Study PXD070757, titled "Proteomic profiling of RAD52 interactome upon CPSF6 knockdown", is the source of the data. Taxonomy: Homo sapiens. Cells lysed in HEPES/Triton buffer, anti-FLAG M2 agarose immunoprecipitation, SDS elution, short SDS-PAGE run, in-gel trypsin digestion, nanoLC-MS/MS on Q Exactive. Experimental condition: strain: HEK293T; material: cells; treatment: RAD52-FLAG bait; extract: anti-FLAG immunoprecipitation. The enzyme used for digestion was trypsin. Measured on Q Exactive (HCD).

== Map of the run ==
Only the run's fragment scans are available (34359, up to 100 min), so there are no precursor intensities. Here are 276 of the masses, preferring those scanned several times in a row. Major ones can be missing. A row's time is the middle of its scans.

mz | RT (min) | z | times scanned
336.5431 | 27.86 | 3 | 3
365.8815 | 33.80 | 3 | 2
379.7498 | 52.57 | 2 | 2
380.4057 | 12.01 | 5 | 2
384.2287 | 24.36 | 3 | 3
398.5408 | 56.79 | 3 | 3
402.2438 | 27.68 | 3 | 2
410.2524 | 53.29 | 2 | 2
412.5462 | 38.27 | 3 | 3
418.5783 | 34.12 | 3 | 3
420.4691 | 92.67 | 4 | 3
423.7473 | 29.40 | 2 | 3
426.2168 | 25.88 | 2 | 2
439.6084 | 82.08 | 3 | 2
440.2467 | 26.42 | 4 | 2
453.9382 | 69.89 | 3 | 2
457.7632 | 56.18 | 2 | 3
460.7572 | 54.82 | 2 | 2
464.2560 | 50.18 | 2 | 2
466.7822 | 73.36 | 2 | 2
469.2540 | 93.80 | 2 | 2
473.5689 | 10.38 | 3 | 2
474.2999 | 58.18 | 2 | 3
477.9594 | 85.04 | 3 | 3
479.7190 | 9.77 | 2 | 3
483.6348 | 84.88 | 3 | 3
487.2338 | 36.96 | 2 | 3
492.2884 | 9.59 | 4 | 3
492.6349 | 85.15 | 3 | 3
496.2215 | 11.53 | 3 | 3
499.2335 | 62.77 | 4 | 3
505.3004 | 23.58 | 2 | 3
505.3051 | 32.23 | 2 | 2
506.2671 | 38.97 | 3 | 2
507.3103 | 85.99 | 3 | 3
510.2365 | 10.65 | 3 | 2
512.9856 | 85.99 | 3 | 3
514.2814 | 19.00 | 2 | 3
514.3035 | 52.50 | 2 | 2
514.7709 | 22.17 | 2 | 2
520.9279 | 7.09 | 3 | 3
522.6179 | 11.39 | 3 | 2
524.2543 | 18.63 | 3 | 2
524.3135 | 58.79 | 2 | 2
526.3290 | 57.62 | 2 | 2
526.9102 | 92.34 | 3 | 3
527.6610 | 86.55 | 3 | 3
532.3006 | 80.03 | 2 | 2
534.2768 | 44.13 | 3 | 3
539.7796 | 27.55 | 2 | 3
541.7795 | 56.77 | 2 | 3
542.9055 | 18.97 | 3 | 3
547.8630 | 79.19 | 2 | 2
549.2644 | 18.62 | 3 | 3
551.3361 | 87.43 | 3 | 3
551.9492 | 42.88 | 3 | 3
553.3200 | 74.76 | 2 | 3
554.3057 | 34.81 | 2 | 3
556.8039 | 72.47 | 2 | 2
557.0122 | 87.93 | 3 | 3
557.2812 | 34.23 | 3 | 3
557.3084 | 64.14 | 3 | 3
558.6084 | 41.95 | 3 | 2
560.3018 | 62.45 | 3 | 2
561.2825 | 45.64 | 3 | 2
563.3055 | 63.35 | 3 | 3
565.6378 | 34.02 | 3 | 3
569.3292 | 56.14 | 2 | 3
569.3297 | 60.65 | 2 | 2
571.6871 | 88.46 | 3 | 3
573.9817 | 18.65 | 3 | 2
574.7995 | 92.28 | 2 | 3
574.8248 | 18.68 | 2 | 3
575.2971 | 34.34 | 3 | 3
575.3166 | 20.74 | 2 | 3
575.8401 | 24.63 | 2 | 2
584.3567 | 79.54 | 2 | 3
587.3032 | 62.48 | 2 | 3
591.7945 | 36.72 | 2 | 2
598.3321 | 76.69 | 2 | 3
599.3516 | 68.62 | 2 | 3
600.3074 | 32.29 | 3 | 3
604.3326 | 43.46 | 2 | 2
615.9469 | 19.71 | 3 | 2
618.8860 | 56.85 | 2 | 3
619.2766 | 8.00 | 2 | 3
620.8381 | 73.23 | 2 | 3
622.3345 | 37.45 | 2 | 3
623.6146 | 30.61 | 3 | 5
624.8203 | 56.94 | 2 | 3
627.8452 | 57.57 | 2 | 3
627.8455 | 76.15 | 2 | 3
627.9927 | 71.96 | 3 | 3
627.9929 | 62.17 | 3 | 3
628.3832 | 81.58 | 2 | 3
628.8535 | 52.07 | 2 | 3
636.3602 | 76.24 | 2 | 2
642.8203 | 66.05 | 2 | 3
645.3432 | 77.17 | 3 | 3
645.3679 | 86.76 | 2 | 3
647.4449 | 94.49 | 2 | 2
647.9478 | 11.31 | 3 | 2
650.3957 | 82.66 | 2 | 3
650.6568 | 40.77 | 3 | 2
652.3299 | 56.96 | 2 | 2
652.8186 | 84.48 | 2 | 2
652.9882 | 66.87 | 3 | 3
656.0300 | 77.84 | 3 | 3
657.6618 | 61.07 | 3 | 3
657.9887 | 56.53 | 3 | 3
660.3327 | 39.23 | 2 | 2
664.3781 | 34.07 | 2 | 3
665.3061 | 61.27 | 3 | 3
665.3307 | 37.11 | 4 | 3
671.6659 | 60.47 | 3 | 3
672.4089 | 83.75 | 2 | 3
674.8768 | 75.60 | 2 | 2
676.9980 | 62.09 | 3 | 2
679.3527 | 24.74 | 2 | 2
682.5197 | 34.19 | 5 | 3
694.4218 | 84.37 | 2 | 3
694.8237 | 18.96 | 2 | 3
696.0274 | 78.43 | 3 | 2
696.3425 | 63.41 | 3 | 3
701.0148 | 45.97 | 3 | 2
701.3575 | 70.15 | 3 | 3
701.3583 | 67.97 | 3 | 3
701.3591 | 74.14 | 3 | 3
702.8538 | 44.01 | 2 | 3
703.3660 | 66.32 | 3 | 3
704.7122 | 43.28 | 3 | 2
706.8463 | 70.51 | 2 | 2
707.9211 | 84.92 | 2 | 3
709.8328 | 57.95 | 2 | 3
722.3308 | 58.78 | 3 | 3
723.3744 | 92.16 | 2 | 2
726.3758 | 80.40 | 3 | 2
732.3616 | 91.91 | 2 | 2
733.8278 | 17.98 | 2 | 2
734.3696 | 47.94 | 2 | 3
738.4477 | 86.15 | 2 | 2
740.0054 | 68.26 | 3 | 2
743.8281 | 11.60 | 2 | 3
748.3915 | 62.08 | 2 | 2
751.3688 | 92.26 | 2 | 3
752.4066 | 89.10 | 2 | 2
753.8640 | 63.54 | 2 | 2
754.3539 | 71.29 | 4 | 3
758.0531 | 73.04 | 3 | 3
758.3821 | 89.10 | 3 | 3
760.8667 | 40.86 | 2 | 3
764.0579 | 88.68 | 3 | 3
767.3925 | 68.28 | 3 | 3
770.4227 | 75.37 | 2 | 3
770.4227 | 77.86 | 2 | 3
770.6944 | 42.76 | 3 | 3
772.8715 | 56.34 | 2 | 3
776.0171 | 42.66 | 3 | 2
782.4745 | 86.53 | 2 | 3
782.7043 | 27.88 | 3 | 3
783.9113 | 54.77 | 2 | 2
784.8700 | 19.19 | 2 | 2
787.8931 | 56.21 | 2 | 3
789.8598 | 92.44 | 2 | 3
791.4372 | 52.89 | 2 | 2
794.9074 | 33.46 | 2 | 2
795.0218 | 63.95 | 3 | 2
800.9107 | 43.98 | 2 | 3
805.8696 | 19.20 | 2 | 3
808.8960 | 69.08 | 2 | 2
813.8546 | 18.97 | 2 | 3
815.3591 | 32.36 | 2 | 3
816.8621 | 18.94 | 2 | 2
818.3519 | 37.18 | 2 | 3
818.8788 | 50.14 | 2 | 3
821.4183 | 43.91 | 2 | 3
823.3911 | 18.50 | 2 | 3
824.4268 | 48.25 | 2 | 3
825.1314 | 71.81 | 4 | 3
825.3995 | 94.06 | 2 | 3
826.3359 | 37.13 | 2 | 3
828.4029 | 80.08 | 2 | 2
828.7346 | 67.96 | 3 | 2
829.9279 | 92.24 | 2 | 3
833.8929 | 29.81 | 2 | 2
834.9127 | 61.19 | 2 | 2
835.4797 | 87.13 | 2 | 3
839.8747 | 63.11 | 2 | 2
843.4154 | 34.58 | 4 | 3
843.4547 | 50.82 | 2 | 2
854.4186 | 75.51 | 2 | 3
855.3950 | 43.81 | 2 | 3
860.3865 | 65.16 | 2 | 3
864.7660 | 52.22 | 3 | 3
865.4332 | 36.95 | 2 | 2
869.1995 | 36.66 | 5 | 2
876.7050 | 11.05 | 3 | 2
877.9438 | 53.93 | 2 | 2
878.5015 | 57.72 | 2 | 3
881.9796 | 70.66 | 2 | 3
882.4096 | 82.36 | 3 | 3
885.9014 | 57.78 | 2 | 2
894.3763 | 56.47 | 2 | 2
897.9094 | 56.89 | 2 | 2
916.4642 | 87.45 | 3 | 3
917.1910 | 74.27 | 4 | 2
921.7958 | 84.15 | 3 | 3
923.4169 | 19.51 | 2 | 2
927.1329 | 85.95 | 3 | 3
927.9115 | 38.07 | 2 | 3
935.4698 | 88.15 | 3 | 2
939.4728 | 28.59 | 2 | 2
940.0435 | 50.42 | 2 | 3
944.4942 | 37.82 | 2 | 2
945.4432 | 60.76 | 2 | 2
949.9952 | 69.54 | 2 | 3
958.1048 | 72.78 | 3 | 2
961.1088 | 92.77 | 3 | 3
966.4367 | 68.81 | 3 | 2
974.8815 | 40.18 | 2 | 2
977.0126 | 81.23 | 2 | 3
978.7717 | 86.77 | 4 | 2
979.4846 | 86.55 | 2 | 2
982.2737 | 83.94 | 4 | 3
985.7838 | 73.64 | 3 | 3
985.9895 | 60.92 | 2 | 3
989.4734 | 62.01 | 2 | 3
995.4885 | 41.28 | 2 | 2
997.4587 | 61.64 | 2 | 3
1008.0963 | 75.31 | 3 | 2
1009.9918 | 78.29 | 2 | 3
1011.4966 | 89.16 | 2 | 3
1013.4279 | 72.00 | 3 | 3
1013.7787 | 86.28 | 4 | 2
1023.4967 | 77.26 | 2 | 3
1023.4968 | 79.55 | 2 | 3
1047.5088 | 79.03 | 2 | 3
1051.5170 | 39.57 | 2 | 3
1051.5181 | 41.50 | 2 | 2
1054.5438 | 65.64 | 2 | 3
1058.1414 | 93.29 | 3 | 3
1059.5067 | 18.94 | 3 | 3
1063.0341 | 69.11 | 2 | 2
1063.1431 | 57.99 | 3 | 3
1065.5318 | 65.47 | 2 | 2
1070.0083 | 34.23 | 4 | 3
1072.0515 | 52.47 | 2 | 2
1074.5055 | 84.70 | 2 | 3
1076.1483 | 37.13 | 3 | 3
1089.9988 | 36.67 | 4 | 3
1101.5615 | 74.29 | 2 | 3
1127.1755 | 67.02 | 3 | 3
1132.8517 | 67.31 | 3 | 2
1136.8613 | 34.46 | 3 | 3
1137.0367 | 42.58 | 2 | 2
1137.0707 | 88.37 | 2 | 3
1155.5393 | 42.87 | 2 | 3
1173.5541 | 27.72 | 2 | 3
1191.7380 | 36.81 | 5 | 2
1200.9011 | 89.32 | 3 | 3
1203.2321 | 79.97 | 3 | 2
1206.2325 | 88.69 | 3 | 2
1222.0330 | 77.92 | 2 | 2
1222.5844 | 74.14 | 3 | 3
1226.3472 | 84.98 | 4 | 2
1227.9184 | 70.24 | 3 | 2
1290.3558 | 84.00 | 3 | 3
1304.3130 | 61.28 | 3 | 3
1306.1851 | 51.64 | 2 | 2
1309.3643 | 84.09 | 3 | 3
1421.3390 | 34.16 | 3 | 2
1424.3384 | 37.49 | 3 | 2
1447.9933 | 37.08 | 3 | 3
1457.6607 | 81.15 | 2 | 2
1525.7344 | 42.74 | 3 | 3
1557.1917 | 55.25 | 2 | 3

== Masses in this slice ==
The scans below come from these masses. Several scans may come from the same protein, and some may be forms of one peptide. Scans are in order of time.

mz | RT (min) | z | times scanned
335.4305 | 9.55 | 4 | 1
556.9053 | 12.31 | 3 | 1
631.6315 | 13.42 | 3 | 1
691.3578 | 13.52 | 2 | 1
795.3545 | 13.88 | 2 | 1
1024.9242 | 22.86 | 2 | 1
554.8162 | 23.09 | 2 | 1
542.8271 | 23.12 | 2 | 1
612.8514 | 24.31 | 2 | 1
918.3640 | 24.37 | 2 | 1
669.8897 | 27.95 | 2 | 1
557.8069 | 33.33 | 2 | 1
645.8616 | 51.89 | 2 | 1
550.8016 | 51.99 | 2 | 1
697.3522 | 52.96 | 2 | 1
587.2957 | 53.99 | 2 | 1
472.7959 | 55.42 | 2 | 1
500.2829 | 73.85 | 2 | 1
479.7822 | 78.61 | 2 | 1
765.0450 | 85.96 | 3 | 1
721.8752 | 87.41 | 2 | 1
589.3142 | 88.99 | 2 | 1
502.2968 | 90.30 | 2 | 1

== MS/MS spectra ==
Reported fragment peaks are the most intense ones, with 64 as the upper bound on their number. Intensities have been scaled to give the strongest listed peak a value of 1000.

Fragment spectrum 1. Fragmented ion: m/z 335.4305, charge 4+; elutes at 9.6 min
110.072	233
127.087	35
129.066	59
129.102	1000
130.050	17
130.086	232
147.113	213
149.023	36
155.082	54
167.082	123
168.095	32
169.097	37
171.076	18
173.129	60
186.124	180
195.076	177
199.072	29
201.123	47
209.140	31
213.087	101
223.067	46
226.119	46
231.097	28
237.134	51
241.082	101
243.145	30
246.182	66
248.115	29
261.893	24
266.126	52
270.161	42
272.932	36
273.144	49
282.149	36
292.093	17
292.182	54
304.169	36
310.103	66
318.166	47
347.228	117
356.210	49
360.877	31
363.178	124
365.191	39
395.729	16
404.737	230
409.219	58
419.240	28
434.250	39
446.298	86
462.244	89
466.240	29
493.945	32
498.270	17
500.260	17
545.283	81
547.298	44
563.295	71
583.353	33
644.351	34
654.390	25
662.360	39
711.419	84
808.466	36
Candidates, best first:
#1 EESGKPGAHVTVK (prob. 99%)
Source protein: Heterogeneous nuclear ribonucleoproteins A2/B1 (HNRNPA2B1, P22626)
Fragment ions: 147.113 (y1), 246.182 (y2), 347.228 (y3), 446.298 (y4), 583.353 (y5), 292.182 (y5++), 654.390 (y6), 711.419 (y7), 356.210 (y7++), 808.466 (y8), 404.737 (y8++), 270.161 (y8+++), 360.877 (y11+++), 266.126 (b5++), 129.102 (y1-H2O), 130.086 (y1-NH3), 395.729 (y8-H2O++), 241.082 (b2-H2O), 231.097 (a2), 226.119 (int. PGA), 363.178 (int. PGAH), 365.191 (int. GAHV), 409.219 (int. AHVT), 462.244 (int. PGAHV), 563.295 (int. PGAHVT), 110.072 (H immonium)

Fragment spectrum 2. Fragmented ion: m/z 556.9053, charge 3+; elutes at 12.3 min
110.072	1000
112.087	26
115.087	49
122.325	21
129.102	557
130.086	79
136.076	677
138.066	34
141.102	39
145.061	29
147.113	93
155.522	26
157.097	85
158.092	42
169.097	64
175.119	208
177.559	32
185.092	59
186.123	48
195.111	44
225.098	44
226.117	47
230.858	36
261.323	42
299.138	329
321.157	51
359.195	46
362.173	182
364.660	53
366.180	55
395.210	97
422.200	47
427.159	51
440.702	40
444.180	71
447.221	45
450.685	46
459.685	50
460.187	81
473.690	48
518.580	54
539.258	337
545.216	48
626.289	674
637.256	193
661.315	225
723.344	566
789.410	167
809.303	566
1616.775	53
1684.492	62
Candidates, best first:
#1 (cam)-DRDYSDHPSGGSYR (prob. 20%)
#2 D(cam)RDYSDHPSGGSYR (prob. 5%)
#3 DRD(cam)YSDHPSGGSYR (prob. 5%)
#4 another sequence or form (prob. 70%)
Source protein: RNA-binding motif protein, X chromosome (RBMX, P38159) (or a close relative), if the peptide is right
Fragment ions (best match): 175.119 (y1), 539.258 (y5), 626.289 (y6), 723.344 (y7), 362.173 (y7++), 444.180 (b3), 809.303 (b6), 473.690 (b7++), 158.092 (y1-NH3), 321.157 (y2-NH3), 427.159 (b3-NH3), 145.061 (a1), 157.097 (int. PS-CO), 185.092 (int. PS), 110.072 (H immonium), 112.087 (R-NH3 immonium), 136.076 (Y immonium)

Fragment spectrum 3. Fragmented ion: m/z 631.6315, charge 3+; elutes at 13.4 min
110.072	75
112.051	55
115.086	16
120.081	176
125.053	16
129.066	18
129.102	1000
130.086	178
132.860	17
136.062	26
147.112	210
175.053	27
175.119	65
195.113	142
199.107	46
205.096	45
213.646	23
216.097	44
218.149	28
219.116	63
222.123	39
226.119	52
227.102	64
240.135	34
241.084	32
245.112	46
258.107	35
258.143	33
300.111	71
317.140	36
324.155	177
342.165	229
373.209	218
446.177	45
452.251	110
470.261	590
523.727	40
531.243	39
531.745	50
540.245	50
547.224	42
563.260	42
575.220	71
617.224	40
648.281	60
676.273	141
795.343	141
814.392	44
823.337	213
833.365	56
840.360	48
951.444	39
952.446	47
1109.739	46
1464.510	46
Candidates, best first:
#1 C(cam)REETFKQESQPPEK (prob. 99%)
Source protein: Centrosomal protein of 170 kDa (CEP170, Q5SW79)
Fragment ions: 147.112 (y1), 373.209 (y3), 470.261 (y4), 814.392 (y7), 317.140 (b2), 446.177 (b3), 575.220 (b4), 676.273 (b5), 823.337 (b6), 951.444 (b7), 540.245 (b8++), 648.281 (b10++), 129.102 (y1-H2O), 130.086 (y1-NH3), 258.143 (y2-H2O), 452.251 (y4-H2O), 300.111 (b2-NH3), 531.243 (b8-H2O++), 531.745 (b8-NH3++), 547.224 (a4), 795.343 (a6), 195.113 (int. PP), 199.107 (int. PE-CO), 216.097 (int. SQ), 226.119 (int. QP), 227.102 (int. PE), 258.107 (int. QE), 324.155 (int. PPE), 120.081 (F immonium)

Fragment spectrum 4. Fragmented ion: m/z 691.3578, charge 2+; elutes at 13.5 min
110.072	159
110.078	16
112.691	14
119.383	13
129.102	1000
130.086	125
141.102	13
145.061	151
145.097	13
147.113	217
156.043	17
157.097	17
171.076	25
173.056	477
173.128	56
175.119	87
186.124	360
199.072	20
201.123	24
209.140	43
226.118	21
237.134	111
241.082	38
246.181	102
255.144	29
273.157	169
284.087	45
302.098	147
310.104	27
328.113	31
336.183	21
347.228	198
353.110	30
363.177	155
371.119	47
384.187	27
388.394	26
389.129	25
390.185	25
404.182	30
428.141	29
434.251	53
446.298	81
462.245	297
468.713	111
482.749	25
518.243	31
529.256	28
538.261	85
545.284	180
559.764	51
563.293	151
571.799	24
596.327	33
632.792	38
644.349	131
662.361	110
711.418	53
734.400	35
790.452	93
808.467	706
Compared with scan 1, this peptide measures about 43.01 Da heavier. Shared peaks include that scan's y1, y2, y3, y4, y7 and y8.
Candidates, best first:
#1 (carb)-EESGKPGAHVTVK (prob. 90%)
Source protein: Heterogeneous nuclear ribonucleoproteins A2/B1 (HNRNPA2B1, P22626)
Fragment ions: 147.113 (y1), 246.181 (y2), 347.228 (y3), 446.298 (y4), 711.418 (y7), 808.467 (y8), 173.056 (b1), 302.098 (b2), 389.129 (b3), 468.713 (b9++), 518.243 (b10++), 129.102 (y1-H2O), 130.086 (y1-NH3), 790.452 (y8-H2O), 596.327 (y12-H2O++), 284.087 (b2-H2O), 371.119 (b3-H2O), 428.141 (b4-H2O), 559.764 (b11-H2O++), 145.061 (a1), 173.128 (int. VT-CO), 186.124 (int. GK), 201.123 (int. VT), 209.140 (int. HV-CO), 226.118 (int. PGA), 237.134 (int. HV), 255.144 (int. SGK-H2O), 273.157 (int. SGK), 363.177 (int. PGAH), 462.245 (int. PGAHV), 563.293 (int. PGAHVT), 110.072 (H immonium)

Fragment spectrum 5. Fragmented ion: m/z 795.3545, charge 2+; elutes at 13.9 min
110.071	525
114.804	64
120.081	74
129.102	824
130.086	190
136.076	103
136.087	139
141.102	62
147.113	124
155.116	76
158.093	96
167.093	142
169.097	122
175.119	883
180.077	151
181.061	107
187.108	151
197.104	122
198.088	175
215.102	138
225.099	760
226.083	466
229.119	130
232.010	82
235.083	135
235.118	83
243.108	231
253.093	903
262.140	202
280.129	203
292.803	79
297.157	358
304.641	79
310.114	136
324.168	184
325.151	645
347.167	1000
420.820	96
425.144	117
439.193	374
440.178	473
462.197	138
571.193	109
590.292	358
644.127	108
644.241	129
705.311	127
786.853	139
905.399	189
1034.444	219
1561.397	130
Candidates, best first:
#1 QNVDVEAEDKDGDR (prob. 99%)
Source protein: E3 ubiquitin-protein ligase MIB1 (MIB1, Q86YT6)
Fragment ions: 175.119 (y1), 347.167 (y3), 462.197 (y4), 590.292 (y5), 705.311 (y6), 905.399 (y8), 1034.444 (y9), 243.108 (b2), 158.093 (y1-NH3), 225.099 (b2-H2O), 226.083 (b2-NH3), 324.168 (b3-H2O), 325.151 (b3-NH3), 439.193 (b4-H2O), 440.178 (b4-NH3), 786.853 (precursor-NH3++), 187.108 (int. VD-CO), 215.102 (int. VD), 229.119 (int. VE)

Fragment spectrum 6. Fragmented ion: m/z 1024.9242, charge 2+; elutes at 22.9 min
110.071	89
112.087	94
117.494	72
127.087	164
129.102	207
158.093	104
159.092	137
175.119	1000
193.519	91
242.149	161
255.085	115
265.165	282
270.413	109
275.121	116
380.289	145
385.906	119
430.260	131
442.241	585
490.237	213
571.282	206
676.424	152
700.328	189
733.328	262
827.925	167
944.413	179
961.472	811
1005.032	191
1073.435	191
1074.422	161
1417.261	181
Candidates, best first:
#1 (cam)-RLDEEEEDNEGGEWER (prob. 35%)
#2 another sequence or form (prob. 65%)
Source protein: Eukaryotic translation initiation factor 3 subunit C (EIF3C, Q99613), if the peptide is right
Fragment ions: 175.119 (y1), 490.237 (y3), 733.328 (y6), 442.241 (b3), 571.282 (b4), 700.328 (b5), 1073.435 (b8), 158.093 (y1-NH3), 1074.422 (y9-NH3), 112.087 (R-NH3 immonium), 159.092 (W immonium)

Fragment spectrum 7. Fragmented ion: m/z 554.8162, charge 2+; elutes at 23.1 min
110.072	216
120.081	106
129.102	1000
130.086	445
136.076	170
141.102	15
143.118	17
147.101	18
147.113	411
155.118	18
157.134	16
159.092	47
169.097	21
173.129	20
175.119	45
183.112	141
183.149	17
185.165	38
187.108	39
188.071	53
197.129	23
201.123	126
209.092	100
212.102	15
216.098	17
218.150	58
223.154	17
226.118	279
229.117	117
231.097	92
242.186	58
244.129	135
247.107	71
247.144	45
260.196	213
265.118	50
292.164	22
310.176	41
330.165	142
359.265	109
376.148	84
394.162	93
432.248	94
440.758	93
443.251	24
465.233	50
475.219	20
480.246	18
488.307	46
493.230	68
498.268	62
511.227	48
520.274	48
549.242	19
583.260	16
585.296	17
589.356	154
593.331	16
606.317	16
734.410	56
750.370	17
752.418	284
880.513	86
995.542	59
Candidates, best first:
#1 IDKYTEVLK (prob. 99%)
Source protein: Large ribosomal subunit protein uL13 (RPL13A, P40429)
Fragment ions: 147.113 (y1), 260.196 (y2), 359.265 (y3), 488.307 (y4), 589.356 (y5), 752.418 (y6), 880.513 (y7), 440.758 (y7++), 995.542 (y8), 498.268 (y8++), 229.117 (b2), 520.274 (b4), 750.370 (b6), 129.102 (y1-H2O), 130.086 (y1-NH3), 242.186 (y2-H2O), 734.410 (y6-H2O), 432.248 (y7-NH3++), 201.123 (a2), 231.097 (int. TE), 244.129 (int. DK), 247.107 (int. YT-H2O), 265.118 (int. YT), 292.164 (int. KY), 330.165 (int. TEV), 376.148 (int. YTE-H2O), 394.162 (int. YTE), 443.251 (int. TEVL), 493.230 (int. YTEV), 136.076 (Y immonium)

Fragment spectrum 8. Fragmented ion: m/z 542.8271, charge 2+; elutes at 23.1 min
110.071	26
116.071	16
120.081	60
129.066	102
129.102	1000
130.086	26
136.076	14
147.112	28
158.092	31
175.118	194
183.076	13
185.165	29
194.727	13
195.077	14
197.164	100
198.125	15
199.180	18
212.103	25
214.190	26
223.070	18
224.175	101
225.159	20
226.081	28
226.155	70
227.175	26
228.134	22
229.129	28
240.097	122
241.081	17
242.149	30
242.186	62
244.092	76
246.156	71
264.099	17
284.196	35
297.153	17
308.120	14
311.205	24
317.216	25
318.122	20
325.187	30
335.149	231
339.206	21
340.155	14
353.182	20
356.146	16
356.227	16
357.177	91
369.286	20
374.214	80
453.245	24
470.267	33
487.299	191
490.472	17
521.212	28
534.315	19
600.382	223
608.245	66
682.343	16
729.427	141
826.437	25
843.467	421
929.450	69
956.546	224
Candidates, best first:
#1 KLNEILQAR (prob. 99%)
Source protein: Eukaryotic translation initiation factor 3 subunit C (EIF3C, Q99613) (or a close relative)
Fragment ions: 175.118 (y1), 246.156 (y2), 374.214 (y3), 487.299 (y4), 600.382 (y5), 729.427 (y6), 843.467 (y7), 956.546 (y8), 242.186 (b2), 356.227 (b3), 158.092 (y1-NH3), 229.129 (y2-NH3), 470.267 (y4-NH3), 826.437 (y7-NH3), 224.175 (b2-H2O), 225.159 (b2-NH3), 339.206 (b3-NH3), 214.190 (a2), 534.315 (precursor-NH3++), 199.180 (int. IL-CO), 226.081 (int. NE-H2O), 227.175 (int. IL), 228.134 (int. LN), 242.149 (int. LQ), 244.092 (int. NE), 357.177 (int. LNE)

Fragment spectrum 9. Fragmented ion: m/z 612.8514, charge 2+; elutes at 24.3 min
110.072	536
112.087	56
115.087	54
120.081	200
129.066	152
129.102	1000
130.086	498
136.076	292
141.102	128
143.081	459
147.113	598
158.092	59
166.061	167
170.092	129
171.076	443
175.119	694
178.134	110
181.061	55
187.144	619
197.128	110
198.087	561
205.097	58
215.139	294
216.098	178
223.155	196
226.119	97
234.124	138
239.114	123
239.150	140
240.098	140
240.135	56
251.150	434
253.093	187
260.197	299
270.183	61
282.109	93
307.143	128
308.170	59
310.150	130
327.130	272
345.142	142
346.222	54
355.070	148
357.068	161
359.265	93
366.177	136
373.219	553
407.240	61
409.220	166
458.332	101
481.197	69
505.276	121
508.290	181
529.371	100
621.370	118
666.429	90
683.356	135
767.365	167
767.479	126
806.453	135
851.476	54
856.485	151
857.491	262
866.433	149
Candidates, best first:
#1 (cam)-GTEITHAVVIK (prob. 70%)
#2 another sequence or form (prob. 30%)
Source protein: Eukaryotic translation initiation factor 3 subunit C (EIF3C, Q99613) (or a close relative), if the peptide is right
Fragment ions: 147.113 (y1), 260.197 (y2), 359.265 (y3), 458.332 (y4), 529.371 (y5), 666.429 (y6), 767.479 (y7), 216.098 (b2), 345.142 (b3), 767.365 (b7), 866.433 (b8), 129.102 (y1-H2O), 130.086 (y1-NH3), 198.087 (b2-H2O), 327.130 (b3-H2O), 270.183 (int. AVV), 308.170 (int. HAV), 310.150 (int. THA), 407.240 (int. HAVV), 409.220 (int. THAV), 110.072 (H immonium)

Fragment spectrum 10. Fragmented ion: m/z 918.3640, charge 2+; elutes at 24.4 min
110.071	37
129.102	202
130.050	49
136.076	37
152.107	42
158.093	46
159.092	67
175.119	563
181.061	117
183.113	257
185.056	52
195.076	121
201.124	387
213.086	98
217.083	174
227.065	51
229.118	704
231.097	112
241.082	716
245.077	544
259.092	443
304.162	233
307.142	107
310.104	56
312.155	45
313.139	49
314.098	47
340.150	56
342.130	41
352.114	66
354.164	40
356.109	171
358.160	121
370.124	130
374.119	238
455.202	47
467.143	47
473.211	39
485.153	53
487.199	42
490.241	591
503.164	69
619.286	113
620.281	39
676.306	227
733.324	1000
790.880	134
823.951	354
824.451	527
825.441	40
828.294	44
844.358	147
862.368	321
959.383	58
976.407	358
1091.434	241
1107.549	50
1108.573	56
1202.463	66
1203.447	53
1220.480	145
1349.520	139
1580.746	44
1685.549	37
Candidates, best first:
#1 LDEEEEDNEGGEWER (prob. 99%)
Source protein: Eukaryotic translation initiation factor 3 subunit C (EIF3C, Q99613)
Fragment ions: 175.119 (y1), 304.162 (y2), 490.241 (y3), 619.286 (y4), 676.306 (y5), 733.324 (y6), 862.368 (y7), 976.407 (y8), 1091.434 (y9), 1220.480 (y10), 1349.520 (y11), 229.118 (b2), 358.160 (b3), 487.199 (b4), 158.093 (y1-NH3), 473.211 (y3-NH3), 844.358 (y7-H2O), 959.383 (y8-NH3), 1202.463 (y10-H2O), 1203.447 (y10-NH3), 340.150 (b3-H2O), 201.124 (a2), 217.083 (int. DE-CO), 227.065 (int. DE-H2O), 231.097 (int. EE-CO), 241.082 (int. EE-H2O), 245.077 (int. DE), 259.092 (int. EE), 356.109 (int. DEE-H2O), 374.119 (int. DEE), 503.164 (int. DEEE), 159.092 (W immonium)

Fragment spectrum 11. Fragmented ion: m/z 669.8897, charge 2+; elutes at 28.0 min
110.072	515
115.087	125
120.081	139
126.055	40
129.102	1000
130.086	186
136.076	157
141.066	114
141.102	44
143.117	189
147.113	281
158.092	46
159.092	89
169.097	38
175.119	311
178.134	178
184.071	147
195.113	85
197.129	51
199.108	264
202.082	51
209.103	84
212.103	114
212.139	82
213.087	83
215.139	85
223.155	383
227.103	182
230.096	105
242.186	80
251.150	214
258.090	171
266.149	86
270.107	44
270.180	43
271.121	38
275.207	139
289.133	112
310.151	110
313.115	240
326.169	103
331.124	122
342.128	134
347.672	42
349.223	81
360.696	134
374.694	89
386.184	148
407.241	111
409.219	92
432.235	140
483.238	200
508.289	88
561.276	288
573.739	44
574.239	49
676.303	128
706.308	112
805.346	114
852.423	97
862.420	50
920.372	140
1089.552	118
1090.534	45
Candidates, best first:
#1 (carb)-GTEITHAVVIKK (prob. 35%)
#2 another sequence or form (prob. 65%)
Source protein: Eukaryotic translation initiation factor 3 subunit C (EIF3C, Q99613) (or a close relative), if the peptide is right
Fragment ions: 147.113 (y1), 275.207 (y2), 202.082 (b2), 331.124 (b3), 852.423 (b8), 129.102 (y1-H2O), 130.086 (y1-NH3), 184.071 (b2-H2O), 313.115 (b3-H2O), 110.072 (H immonium)

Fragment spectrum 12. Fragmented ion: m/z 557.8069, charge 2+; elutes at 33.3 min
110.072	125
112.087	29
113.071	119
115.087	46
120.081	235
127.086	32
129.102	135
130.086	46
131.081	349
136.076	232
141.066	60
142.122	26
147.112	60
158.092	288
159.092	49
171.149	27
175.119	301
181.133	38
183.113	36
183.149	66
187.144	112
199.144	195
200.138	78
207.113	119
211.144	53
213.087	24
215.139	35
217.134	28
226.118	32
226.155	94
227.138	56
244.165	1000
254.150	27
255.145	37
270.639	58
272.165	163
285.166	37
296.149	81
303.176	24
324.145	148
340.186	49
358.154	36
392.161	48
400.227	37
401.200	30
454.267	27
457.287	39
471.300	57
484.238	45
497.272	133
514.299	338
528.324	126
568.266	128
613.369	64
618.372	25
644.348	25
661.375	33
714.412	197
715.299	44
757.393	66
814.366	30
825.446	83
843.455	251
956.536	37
Candidates, best first:
#1 (cam)-TLETVPLER (prob. 85%)
#2 another sequence or form (prob. 15%)
Source protein: Heterogeneous nuclear ribonucleoproteins A2/B1 (HNRNPA2B1, P22626)
Fragment ions: 175.119 (y1), 514.299 (y4), 613.369 (y5), 714.412 (y6), 843.455 (y7), 956.536 (y8), 272.165 (b2), 401.200 (b3), 158.092 (y1-NH3), 400.227 (y3-NH3), 497.272 (y4-NH3), 825.446 (y7-H2O), 254.150 (b2-H2O), 484.238 (b4-H2O), 131.081 (a1), 244.165 (a2), 183.149 (int. PL-CO), 211.144 (int. PL), 340.186 (int. PLE), 112.087 (R-NH3 immonium)

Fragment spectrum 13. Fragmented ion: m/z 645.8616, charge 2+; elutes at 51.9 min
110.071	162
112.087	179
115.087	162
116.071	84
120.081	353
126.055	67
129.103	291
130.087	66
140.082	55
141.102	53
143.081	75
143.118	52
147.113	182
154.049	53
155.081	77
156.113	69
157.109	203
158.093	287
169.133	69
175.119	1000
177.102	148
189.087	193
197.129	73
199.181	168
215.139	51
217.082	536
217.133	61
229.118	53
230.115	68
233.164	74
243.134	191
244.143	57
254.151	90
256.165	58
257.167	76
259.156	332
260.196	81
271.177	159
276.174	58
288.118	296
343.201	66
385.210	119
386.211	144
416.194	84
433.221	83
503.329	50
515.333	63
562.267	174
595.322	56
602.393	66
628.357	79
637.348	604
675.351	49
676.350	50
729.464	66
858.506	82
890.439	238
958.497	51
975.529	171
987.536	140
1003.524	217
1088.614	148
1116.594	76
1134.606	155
Candidates, best first:
#1 RFEELTNLIR (prob. 99%)
Source protein: Eukaryotic translation initiation factor 3 subunit C (EIF3C, Q99613) (or a close relative)
Fragment ions: 175.119 (y1), 515.333 (y4), 729.464 (y6), 858.506 (y7), 987.536 (y8), 1134.606 (y9), 433.221 (b3), 562.267 (b4), 675.351 (b5), 890.439 (b7), 1003.524 (b8), 1116.594 (b9), 157.109 (y1-H2O), 158.093 (y1-NH3), 271.177 (y2-NH3), 416.194 (b3-NH3), 975.529 (a8), 1088.614 (a9), 637.348 (precursor-NH3++), 197.129 (int. LT-H2O), 215.139 (int. LT), 243.134 (int. EL), 112.087 (R-NH3 immonium), 120.081 (F immonium)

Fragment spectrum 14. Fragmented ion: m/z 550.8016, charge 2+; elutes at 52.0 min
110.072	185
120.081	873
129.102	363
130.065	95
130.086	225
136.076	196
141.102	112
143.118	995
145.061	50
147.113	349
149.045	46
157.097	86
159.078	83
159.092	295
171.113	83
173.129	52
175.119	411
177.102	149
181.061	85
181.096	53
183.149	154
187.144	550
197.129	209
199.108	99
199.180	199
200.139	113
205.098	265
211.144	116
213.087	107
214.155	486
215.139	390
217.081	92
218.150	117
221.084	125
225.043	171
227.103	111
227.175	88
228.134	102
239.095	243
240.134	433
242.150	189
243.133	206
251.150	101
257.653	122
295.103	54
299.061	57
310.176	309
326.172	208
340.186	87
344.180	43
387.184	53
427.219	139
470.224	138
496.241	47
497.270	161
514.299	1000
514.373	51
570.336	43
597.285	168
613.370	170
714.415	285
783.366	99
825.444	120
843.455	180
Relative to scan 12, the neutral mass is about 14.01 Da lighter. Recurring here: that scan's y1, y4, y5, y6 and y7. Moved by the same mass: that scan's b3 to 387.184.
Candidates, best first:
#1 (carb)-TLETVPLER (prob. 90%)
Source protein: Heterogeneous nuclear ribonucleoproteins A2/B1 (HNRNPA2B1, P22626)
Fragment ions: 175.119 (y1), 514.299 (y4), 257.653 (y4++), 613.370 (y5), 714.415 (y6), 843.455 (y7), 145.061 (b1), 387.184 (b3), 497.270 (y4-NH3), 825.444 (y7-H2O), 240.134 (b2-H2O), 470.224 (b4-H2O), 326.172 (int. LET-H2O), 340.186 (int. PLE), 344.180 (int. LET), 427.219 (int. ETVP)

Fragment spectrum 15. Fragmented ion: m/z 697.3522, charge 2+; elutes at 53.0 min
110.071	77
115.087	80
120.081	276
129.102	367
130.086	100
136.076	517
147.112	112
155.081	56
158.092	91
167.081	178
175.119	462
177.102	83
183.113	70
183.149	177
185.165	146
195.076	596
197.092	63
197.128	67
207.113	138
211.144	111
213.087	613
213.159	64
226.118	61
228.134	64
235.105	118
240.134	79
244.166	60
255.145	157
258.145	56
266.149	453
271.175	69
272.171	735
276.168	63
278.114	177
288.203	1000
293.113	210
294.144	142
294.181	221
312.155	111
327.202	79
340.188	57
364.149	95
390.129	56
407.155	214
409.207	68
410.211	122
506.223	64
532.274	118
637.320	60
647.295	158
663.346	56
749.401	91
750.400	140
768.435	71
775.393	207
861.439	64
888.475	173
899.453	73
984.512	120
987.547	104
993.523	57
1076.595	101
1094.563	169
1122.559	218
Candidates, best first:
#1 (carb)-AYEVLKDEDLR (prob. 80%)
#2 another sequence or form (prob. 20%)
Source protein: DnaJ homolog subfamily C member 10 (DNAJC10, Q8IXB1), if the peptide is right
Fragment ions: 175.119 (y1), 288.203 (y2), 532.274 (y4), 647.295 (y5), 775.393 (y6), 888.475 (y7), 987.547 (y8), 278.114 (b2), 407.155 (b3), 506.223 (b4), 158.092 (y1-NH3), 271.175 (y2-NH3), 136.076 (Y immonium)

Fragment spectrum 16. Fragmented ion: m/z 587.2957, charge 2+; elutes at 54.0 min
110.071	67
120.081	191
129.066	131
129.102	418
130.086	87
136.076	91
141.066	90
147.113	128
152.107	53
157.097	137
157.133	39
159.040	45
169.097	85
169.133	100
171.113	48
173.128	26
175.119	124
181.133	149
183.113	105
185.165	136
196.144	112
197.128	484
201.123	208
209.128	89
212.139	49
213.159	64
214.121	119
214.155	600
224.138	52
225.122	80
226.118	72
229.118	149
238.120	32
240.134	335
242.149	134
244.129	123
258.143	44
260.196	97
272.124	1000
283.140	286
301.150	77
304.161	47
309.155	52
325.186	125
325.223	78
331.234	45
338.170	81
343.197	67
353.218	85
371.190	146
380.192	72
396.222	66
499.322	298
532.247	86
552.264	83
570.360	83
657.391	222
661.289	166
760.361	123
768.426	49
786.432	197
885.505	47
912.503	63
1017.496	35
Candidates, best first:
#1 (carb)-LGSLVENNER (prob. 85%)
#2 another sequence or form (prob. 15%)
Source protein: Eukaryotic translation initiation factor 3 subunit C (EIF3C, Q99613) (or a close relative)
Fragment ions: 175.119 (y1), 304.161 (y2), 532.247 (y4), 661.289 (y5), 760.361 (y6), 1017.496 (y9), 157.097 (b1), 214.121 (b2), 301.150 (b3), 283.140 (b3-H2O), 396.222 (b4-H2O), 129.102 (a1)

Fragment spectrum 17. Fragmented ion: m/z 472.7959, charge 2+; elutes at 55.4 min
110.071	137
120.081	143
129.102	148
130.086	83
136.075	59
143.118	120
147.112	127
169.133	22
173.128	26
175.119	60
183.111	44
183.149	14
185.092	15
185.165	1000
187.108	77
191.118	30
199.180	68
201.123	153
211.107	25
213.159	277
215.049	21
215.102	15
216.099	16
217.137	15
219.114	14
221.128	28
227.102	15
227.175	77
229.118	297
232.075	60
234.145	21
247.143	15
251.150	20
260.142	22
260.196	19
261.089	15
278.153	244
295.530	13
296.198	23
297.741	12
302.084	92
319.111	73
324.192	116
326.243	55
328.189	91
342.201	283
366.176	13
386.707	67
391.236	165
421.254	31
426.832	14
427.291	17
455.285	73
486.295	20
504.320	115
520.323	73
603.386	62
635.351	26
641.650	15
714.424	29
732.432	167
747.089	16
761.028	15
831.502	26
Candidates, best first:
#1 IVEVLLMK (prob. 99%)
Source protein: RNA-binding motif protein, X chromosome (RBMX, P38159) (or a close relative)
Fragment ions: 147.112 (y1), 278.153 (y2), 391.236 (y3), 504.320 (y4), 603.386 (y5), 732.432 (y6), 831.502 (y7), 213.159 (b2), 342.201 (b3), 129.102 (y1-H2O), 130.086 (y1-NH3), 260.142 (y2-H2O), 714.424 (y6-H2O), 324.192 (b3-H2O), 185.165 (a2), 199.180 (int. LL-CO), 201.123 (int. VE-CO), 211.107 (int. VE-H2O), 227.175 (int. LL), 229.118 (int. VE), 326.243 (int. VLL), 455.285 (int. EVLL)

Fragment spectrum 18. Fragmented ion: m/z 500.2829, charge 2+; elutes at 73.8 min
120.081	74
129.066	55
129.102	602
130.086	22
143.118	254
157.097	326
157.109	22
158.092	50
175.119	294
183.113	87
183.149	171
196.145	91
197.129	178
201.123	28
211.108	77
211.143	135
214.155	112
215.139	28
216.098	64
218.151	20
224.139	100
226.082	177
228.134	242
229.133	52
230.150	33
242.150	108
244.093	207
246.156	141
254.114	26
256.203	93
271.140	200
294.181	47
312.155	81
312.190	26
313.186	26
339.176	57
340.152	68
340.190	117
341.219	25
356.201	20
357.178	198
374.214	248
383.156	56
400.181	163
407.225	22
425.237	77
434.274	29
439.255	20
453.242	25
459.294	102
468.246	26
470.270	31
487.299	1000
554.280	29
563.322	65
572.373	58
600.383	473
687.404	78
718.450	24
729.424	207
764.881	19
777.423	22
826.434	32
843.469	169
Relative to scan 8, this peptide measures about 85.09 Da lighter. The peaks in common include scan 8's y1, y2, y3, y4, y5, y6 and y7. Shifted by that mass: that scan's b2 to 157.097 (b1 here), b3 to 271.140 (b2 here).
Candidates, best first:
#1 (carb)-LNEILQAR (prob. 90%)
Source protein: Eukaryotic translation initiation factor 3 subunit C (EIF3C, Q99613) (or a close relative)
Fragment ions: 175.119 (y1), 246.156 (y2), 374.214 (y3), 487.299 (y4), 600.383 (y5), 729.424 (y6), 843.469 (y7), 157.097 (b1), 271.140 (b2), 400.181 (b3), 157.109 (y1-H2O), 158.092 (y1-NH3), 356.201 (y3-H2O), 470.270 (y4-NH3), 826.434 (y7-NH3), 254.114 (b2-NH3), 383.156 (b3-NH3), 129.102 (a1), 214.155 (int. LQ-CO), 216.098 (int. NE-CO), 226.082 (int. NE-H2O), 242.150 (int. LQ), 244.093 (int. NE), 313.186 (int. LQA), 357.178 (int. NEI)

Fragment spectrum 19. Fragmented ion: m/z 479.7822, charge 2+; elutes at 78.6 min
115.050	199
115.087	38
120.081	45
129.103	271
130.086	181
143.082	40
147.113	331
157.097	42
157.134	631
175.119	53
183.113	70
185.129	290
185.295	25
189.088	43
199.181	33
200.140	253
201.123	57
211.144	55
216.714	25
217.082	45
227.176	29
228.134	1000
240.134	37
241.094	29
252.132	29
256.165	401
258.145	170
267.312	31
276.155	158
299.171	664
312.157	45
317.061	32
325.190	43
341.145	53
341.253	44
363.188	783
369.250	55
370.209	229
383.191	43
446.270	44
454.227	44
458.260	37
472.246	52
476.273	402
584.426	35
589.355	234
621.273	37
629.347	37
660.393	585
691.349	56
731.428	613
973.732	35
Candidates, best first:
#1 (carb)-AIAALISEK (prob. 90%)
Source protein: DnaJ homolog subfamily C member 10 (DNAJC10, Q8IXB1)
Fragment ions: 147.113 (y1), 276.155 (y2), 363.188 (y3), 476.273 (y4), 589.355 (y5), 660.393 (y6), 731.428 (y7), 115.050 (b1), 228.134 (b2), 299.171 (b3), 370.209 (b4), 129.103 (y1-H2O), 130.086 (y1-NH3), 258.145 (y2-H2O), 458.260 (y4-H2O), 200.140 (a2), 115.087 (int. AA-CO), 143.082 (int. AA), 157.134 (int. IA-CO), 183.113 (int. IS-H2O), 185.129 (int. IA), 189.088 (int. SE-CO), 199.181 (int. LI-CO), 201.123 (int. IS), 217.082 (int. SE), 227.176 (int. LI), 256.165 (int. IAA), 369.250 (int. IAAL)

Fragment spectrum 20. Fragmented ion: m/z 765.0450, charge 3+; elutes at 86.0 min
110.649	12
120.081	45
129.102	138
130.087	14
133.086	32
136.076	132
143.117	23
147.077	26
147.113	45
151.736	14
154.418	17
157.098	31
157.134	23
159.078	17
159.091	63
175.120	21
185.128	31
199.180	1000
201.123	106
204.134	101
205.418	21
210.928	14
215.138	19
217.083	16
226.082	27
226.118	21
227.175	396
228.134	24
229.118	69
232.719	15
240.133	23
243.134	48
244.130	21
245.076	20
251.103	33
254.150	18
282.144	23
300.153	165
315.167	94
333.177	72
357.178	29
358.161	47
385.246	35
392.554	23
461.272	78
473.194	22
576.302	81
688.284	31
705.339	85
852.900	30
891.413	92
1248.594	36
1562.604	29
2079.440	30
Candidates, best first:
#1 ILADLEDYLNELWEDKEGK (prob. 90%)
Source protein: Eukaryotic translation initiation factor 3 subunit C (EIF3C, Q99613) (or a close relative)
Fragment ions: 147.113 (y1), 204.134 (y2), 333.177 (y3), 461.272 (y4), 576.302 (y5), 705.339 (y6), 891.413 (y7), 227.175 (b2), 129.102 (y1-H2O), 130.087 (y1-NH3), 315.167 (y3-H2O), 199.180 (a2), 157.134 (int. LA-CO), 185.128 (int. LA), 201.123 (int. DL-CO), 215.138 (int. LE-CO), 217.083 (int. ED-CO), 228.134 (int. LN), 229.118 (int. DL), 243.134 (int. LE), 244.130 (int. DK), 245.076 (int. ED), 300.153 (int. LAD), 357.178 (int. LNE), 358.161 (int. DLE), 136.076 (Y immonium), 159.091 (W immonium)

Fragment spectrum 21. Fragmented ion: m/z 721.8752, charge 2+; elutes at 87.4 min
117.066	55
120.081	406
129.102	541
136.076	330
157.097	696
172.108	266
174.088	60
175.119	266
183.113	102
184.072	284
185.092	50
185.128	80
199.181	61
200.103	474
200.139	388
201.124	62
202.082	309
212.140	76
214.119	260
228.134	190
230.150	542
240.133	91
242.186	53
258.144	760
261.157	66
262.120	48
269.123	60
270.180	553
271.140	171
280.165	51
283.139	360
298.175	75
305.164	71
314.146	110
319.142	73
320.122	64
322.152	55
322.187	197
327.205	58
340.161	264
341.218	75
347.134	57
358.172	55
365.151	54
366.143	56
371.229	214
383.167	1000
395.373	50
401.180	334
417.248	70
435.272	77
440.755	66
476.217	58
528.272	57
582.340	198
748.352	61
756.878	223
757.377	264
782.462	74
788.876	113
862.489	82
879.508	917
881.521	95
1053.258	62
Candidates, best first:
#1 (carb)-GVNSYPSLFIFR (prob. 80%)
#2 another sequence or form (prob. 20%)
Source protein: DnaJ homolog subfamily C member 10 (DNAJC10, Q8IXB1), if the peptide is right
Fragment ions: 175.119 (y1), 322.187 (y2), 435.272 (y3), 582.340 (y4), 782.462 (y6), 879.508 (y7), 200.103 (b2), 314.146 (b3), 401.180 (b4), 305.164 (y2-NH3), 862.489 (y7-NH3), 383.167 (b4-H2O), 172.108 (a2), 280.165 (int. PSL-H2O), 298.175 (int. PSL), 120.081 (F immonium), 136.076 (Y immonium)

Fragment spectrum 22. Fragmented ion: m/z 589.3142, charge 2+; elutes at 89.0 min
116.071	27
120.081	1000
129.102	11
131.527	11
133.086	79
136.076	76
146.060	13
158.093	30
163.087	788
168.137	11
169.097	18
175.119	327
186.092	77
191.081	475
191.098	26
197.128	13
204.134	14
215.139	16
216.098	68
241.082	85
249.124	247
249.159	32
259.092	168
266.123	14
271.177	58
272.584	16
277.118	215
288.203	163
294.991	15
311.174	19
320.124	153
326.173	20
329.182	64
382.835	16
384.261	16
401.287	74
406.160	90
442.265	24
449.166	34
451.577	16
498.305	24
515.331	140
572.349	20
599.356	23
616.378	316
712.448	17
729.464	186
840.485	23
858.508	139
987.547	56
Relative to scan 13, the neutral mass is about 113.09 Da lighter. Shared peaks include that scan's y1, y4, y6, y7 and y8. Shifted by that mass: that scan's b3 to 320.124 (b2 here), b4 to 449.166 (b3 here).
Candidates, best first:
#1 (carb)-FEELTNLIR (prob. 90%)
Source protein: Eukaryotic translation initiation factor 3 subunit C (EIF3C, Q99613) (or a close relative)
Fragment ions: 175.119 (y1), 288.203 (y2), 401.287 (y3), 515.331 (y4), 616.378 (y5), 729.464 (y6), 858.508 (y7), 987.547 (y8), 191.081 (b1), 320.124 (b2), 449.166 (b3), 158.093 (y1-NH3), 271.177 (y2-NH3), 384.261 (y3-NH3), 498.305 (y4-NH3), 599.356 (y5-NH3), 163.087 (a1), 197.128 (int. LT-H2O), 215.139 (int. LT), 216.098 (int. TN), 241.082 (int. EE-H2O), 259.092 (int. EE), 311.174 (int. LTN-H2O), 329.182 (int. LTN), 442.265 (int. LTNL), 120.081 (F immonium)

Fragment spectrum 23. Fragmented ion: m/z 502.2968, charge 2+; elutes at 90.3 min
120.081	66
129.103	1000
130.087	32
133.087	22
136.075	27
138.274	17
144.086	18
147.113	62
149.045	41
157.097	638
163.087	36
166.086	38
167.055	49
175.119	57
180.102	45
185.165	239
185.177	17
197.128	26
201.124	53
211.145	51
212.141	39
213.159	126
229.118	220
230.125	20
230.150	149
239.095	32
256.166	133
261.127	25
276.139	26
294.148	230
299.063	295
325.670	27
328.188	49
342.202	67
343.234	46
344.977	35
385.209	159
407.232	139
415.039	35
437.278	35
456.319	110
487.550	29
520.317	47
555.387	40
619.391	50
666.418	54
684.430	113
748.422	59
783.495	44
Candidates, best first:
#1 (carb)-IVEVLLM(ox)K (prob. 90%)
Source protein: RNA-binding motif protein, X chromosome (RBMX, P38159) (or a close relative)
Fragment ions: 147.113 (y1), 294.148 (y2), 407.232 (y3), 520.317 (y4), 619.391 (y5), 748.422 (y6), 157.097 (b1), 256.166 (b2), 385.209 (b3), 130.087 (y1-NH3), 230.150 (y2-CH4SO), 276.139 (y2-H2O), 343.234 (y3-CH4SO), 456.319 (y4-CH4SO), 555.387 (y5-CH4SO), 684.430 (y6-CH4SO), 783.495 (y7-CH4SO), 129.103 (a1), 185.165 (int. VL-CO), 201.124 (int. VE-CO), 213.159 (int. VL), 229.118 (int. VE), 261.127 (int. LM(ox)), 328.188 (int. VEV), 342.202 (int. EVL)

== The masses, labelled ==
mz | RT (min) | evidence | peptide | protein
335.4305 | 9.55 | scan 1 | EESGKPGAHVTVK | HNRNPA2B1
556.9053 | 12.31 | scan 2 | (cam)-DRDYSDHPSGGSYR (only a guess) | RBMX (or a close relative), if the peptide is right
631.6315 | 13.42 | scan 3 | C(cam)REETFKQESQPPEK | CEP170
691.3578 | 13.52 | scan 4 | (carb)-EESGKPGAHVTVK | HNRNPA2B1
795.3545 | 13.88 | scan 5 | QNVDVEAEDKDGDR | MIB1
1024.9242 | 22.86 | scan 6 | (cam)-RLDEEEEDNEGGEWER (only a guess) | EIF3C, if the peptide is right
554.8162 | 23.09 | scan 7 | IDKYTEVLK | RPL13A
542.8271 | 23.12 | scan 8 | KLNEILQAR | EIF3C (or a close relative)
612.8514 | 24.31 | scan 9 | (cam)-GTEITHAVVIK (uncertain) | EIF3C (or a close relative), if the peptide is right
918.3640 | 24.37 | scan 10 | LDEEEEDNEGGEWER | EIF3C
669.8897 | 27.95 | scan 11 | (carb)-GTEITHAVVIKK (only a guess) | EIF3C (or a close relative), if the peptide is right
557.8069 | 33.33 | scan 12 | (cam)-TLETVPLER | HNRNPA2B1
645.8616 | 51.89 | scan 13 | RFEELTNLIR | EIF3C (or a close relative)
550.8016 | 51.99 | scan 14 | (carb)-TLETVPLER | HNRNPA2B1
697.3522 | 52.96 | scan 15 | (carb)-AYEVLKDEDLR (uncertain) | DNAJC10, if the peptide is right
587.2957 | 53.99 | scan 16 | (carb)-LGSLVENNER | EIF3C (or a close relative)
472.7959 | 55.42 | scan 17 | IVEVLLMK | RBMX (or a close relative)
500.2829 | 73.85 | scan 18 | (carb)-LNEILQAR | EIF3C (or a close relative)
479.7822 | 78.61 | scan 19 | (carb)-AIAALISEK | DNAJC10
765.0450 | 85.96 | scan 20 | ILADLEDYLNELWEDKEGK | EIF3C (or a close relative)
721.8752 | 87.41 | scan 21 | (carb)-GVNSYPSLFIFR (uncertain) | DNAJC10, if the peptide is right
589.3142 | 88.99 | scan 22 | (carb)-FEELTNLIR | EIF3C (or a close relative)
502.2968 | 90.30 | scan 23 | (carb)-IVEVLLM(ox)K | RBMX (or a close relative)

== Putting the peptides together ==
- Scans 1, 4, 12 and 14: 2 peptides of Heterogeneous nuclear ribonucleoproteins A2/B1 (HNRNPA2B1, P22626). These scans cover residues 4-12 and 100-112 of its 353 residues.
- Scans 8, 10, 13, 16, 18, 20 and 22: 7 peptides of Eukaryotic translation initiation factor 3 subunit C (EIF3C, Q99613). These scans cover residues 56-65, 109-127, 289-303, 332-340 and 863-872 of its 913 residues. 6 of the peptides could also come from a close relative. Scans 6, 9 and 11 may belong here too.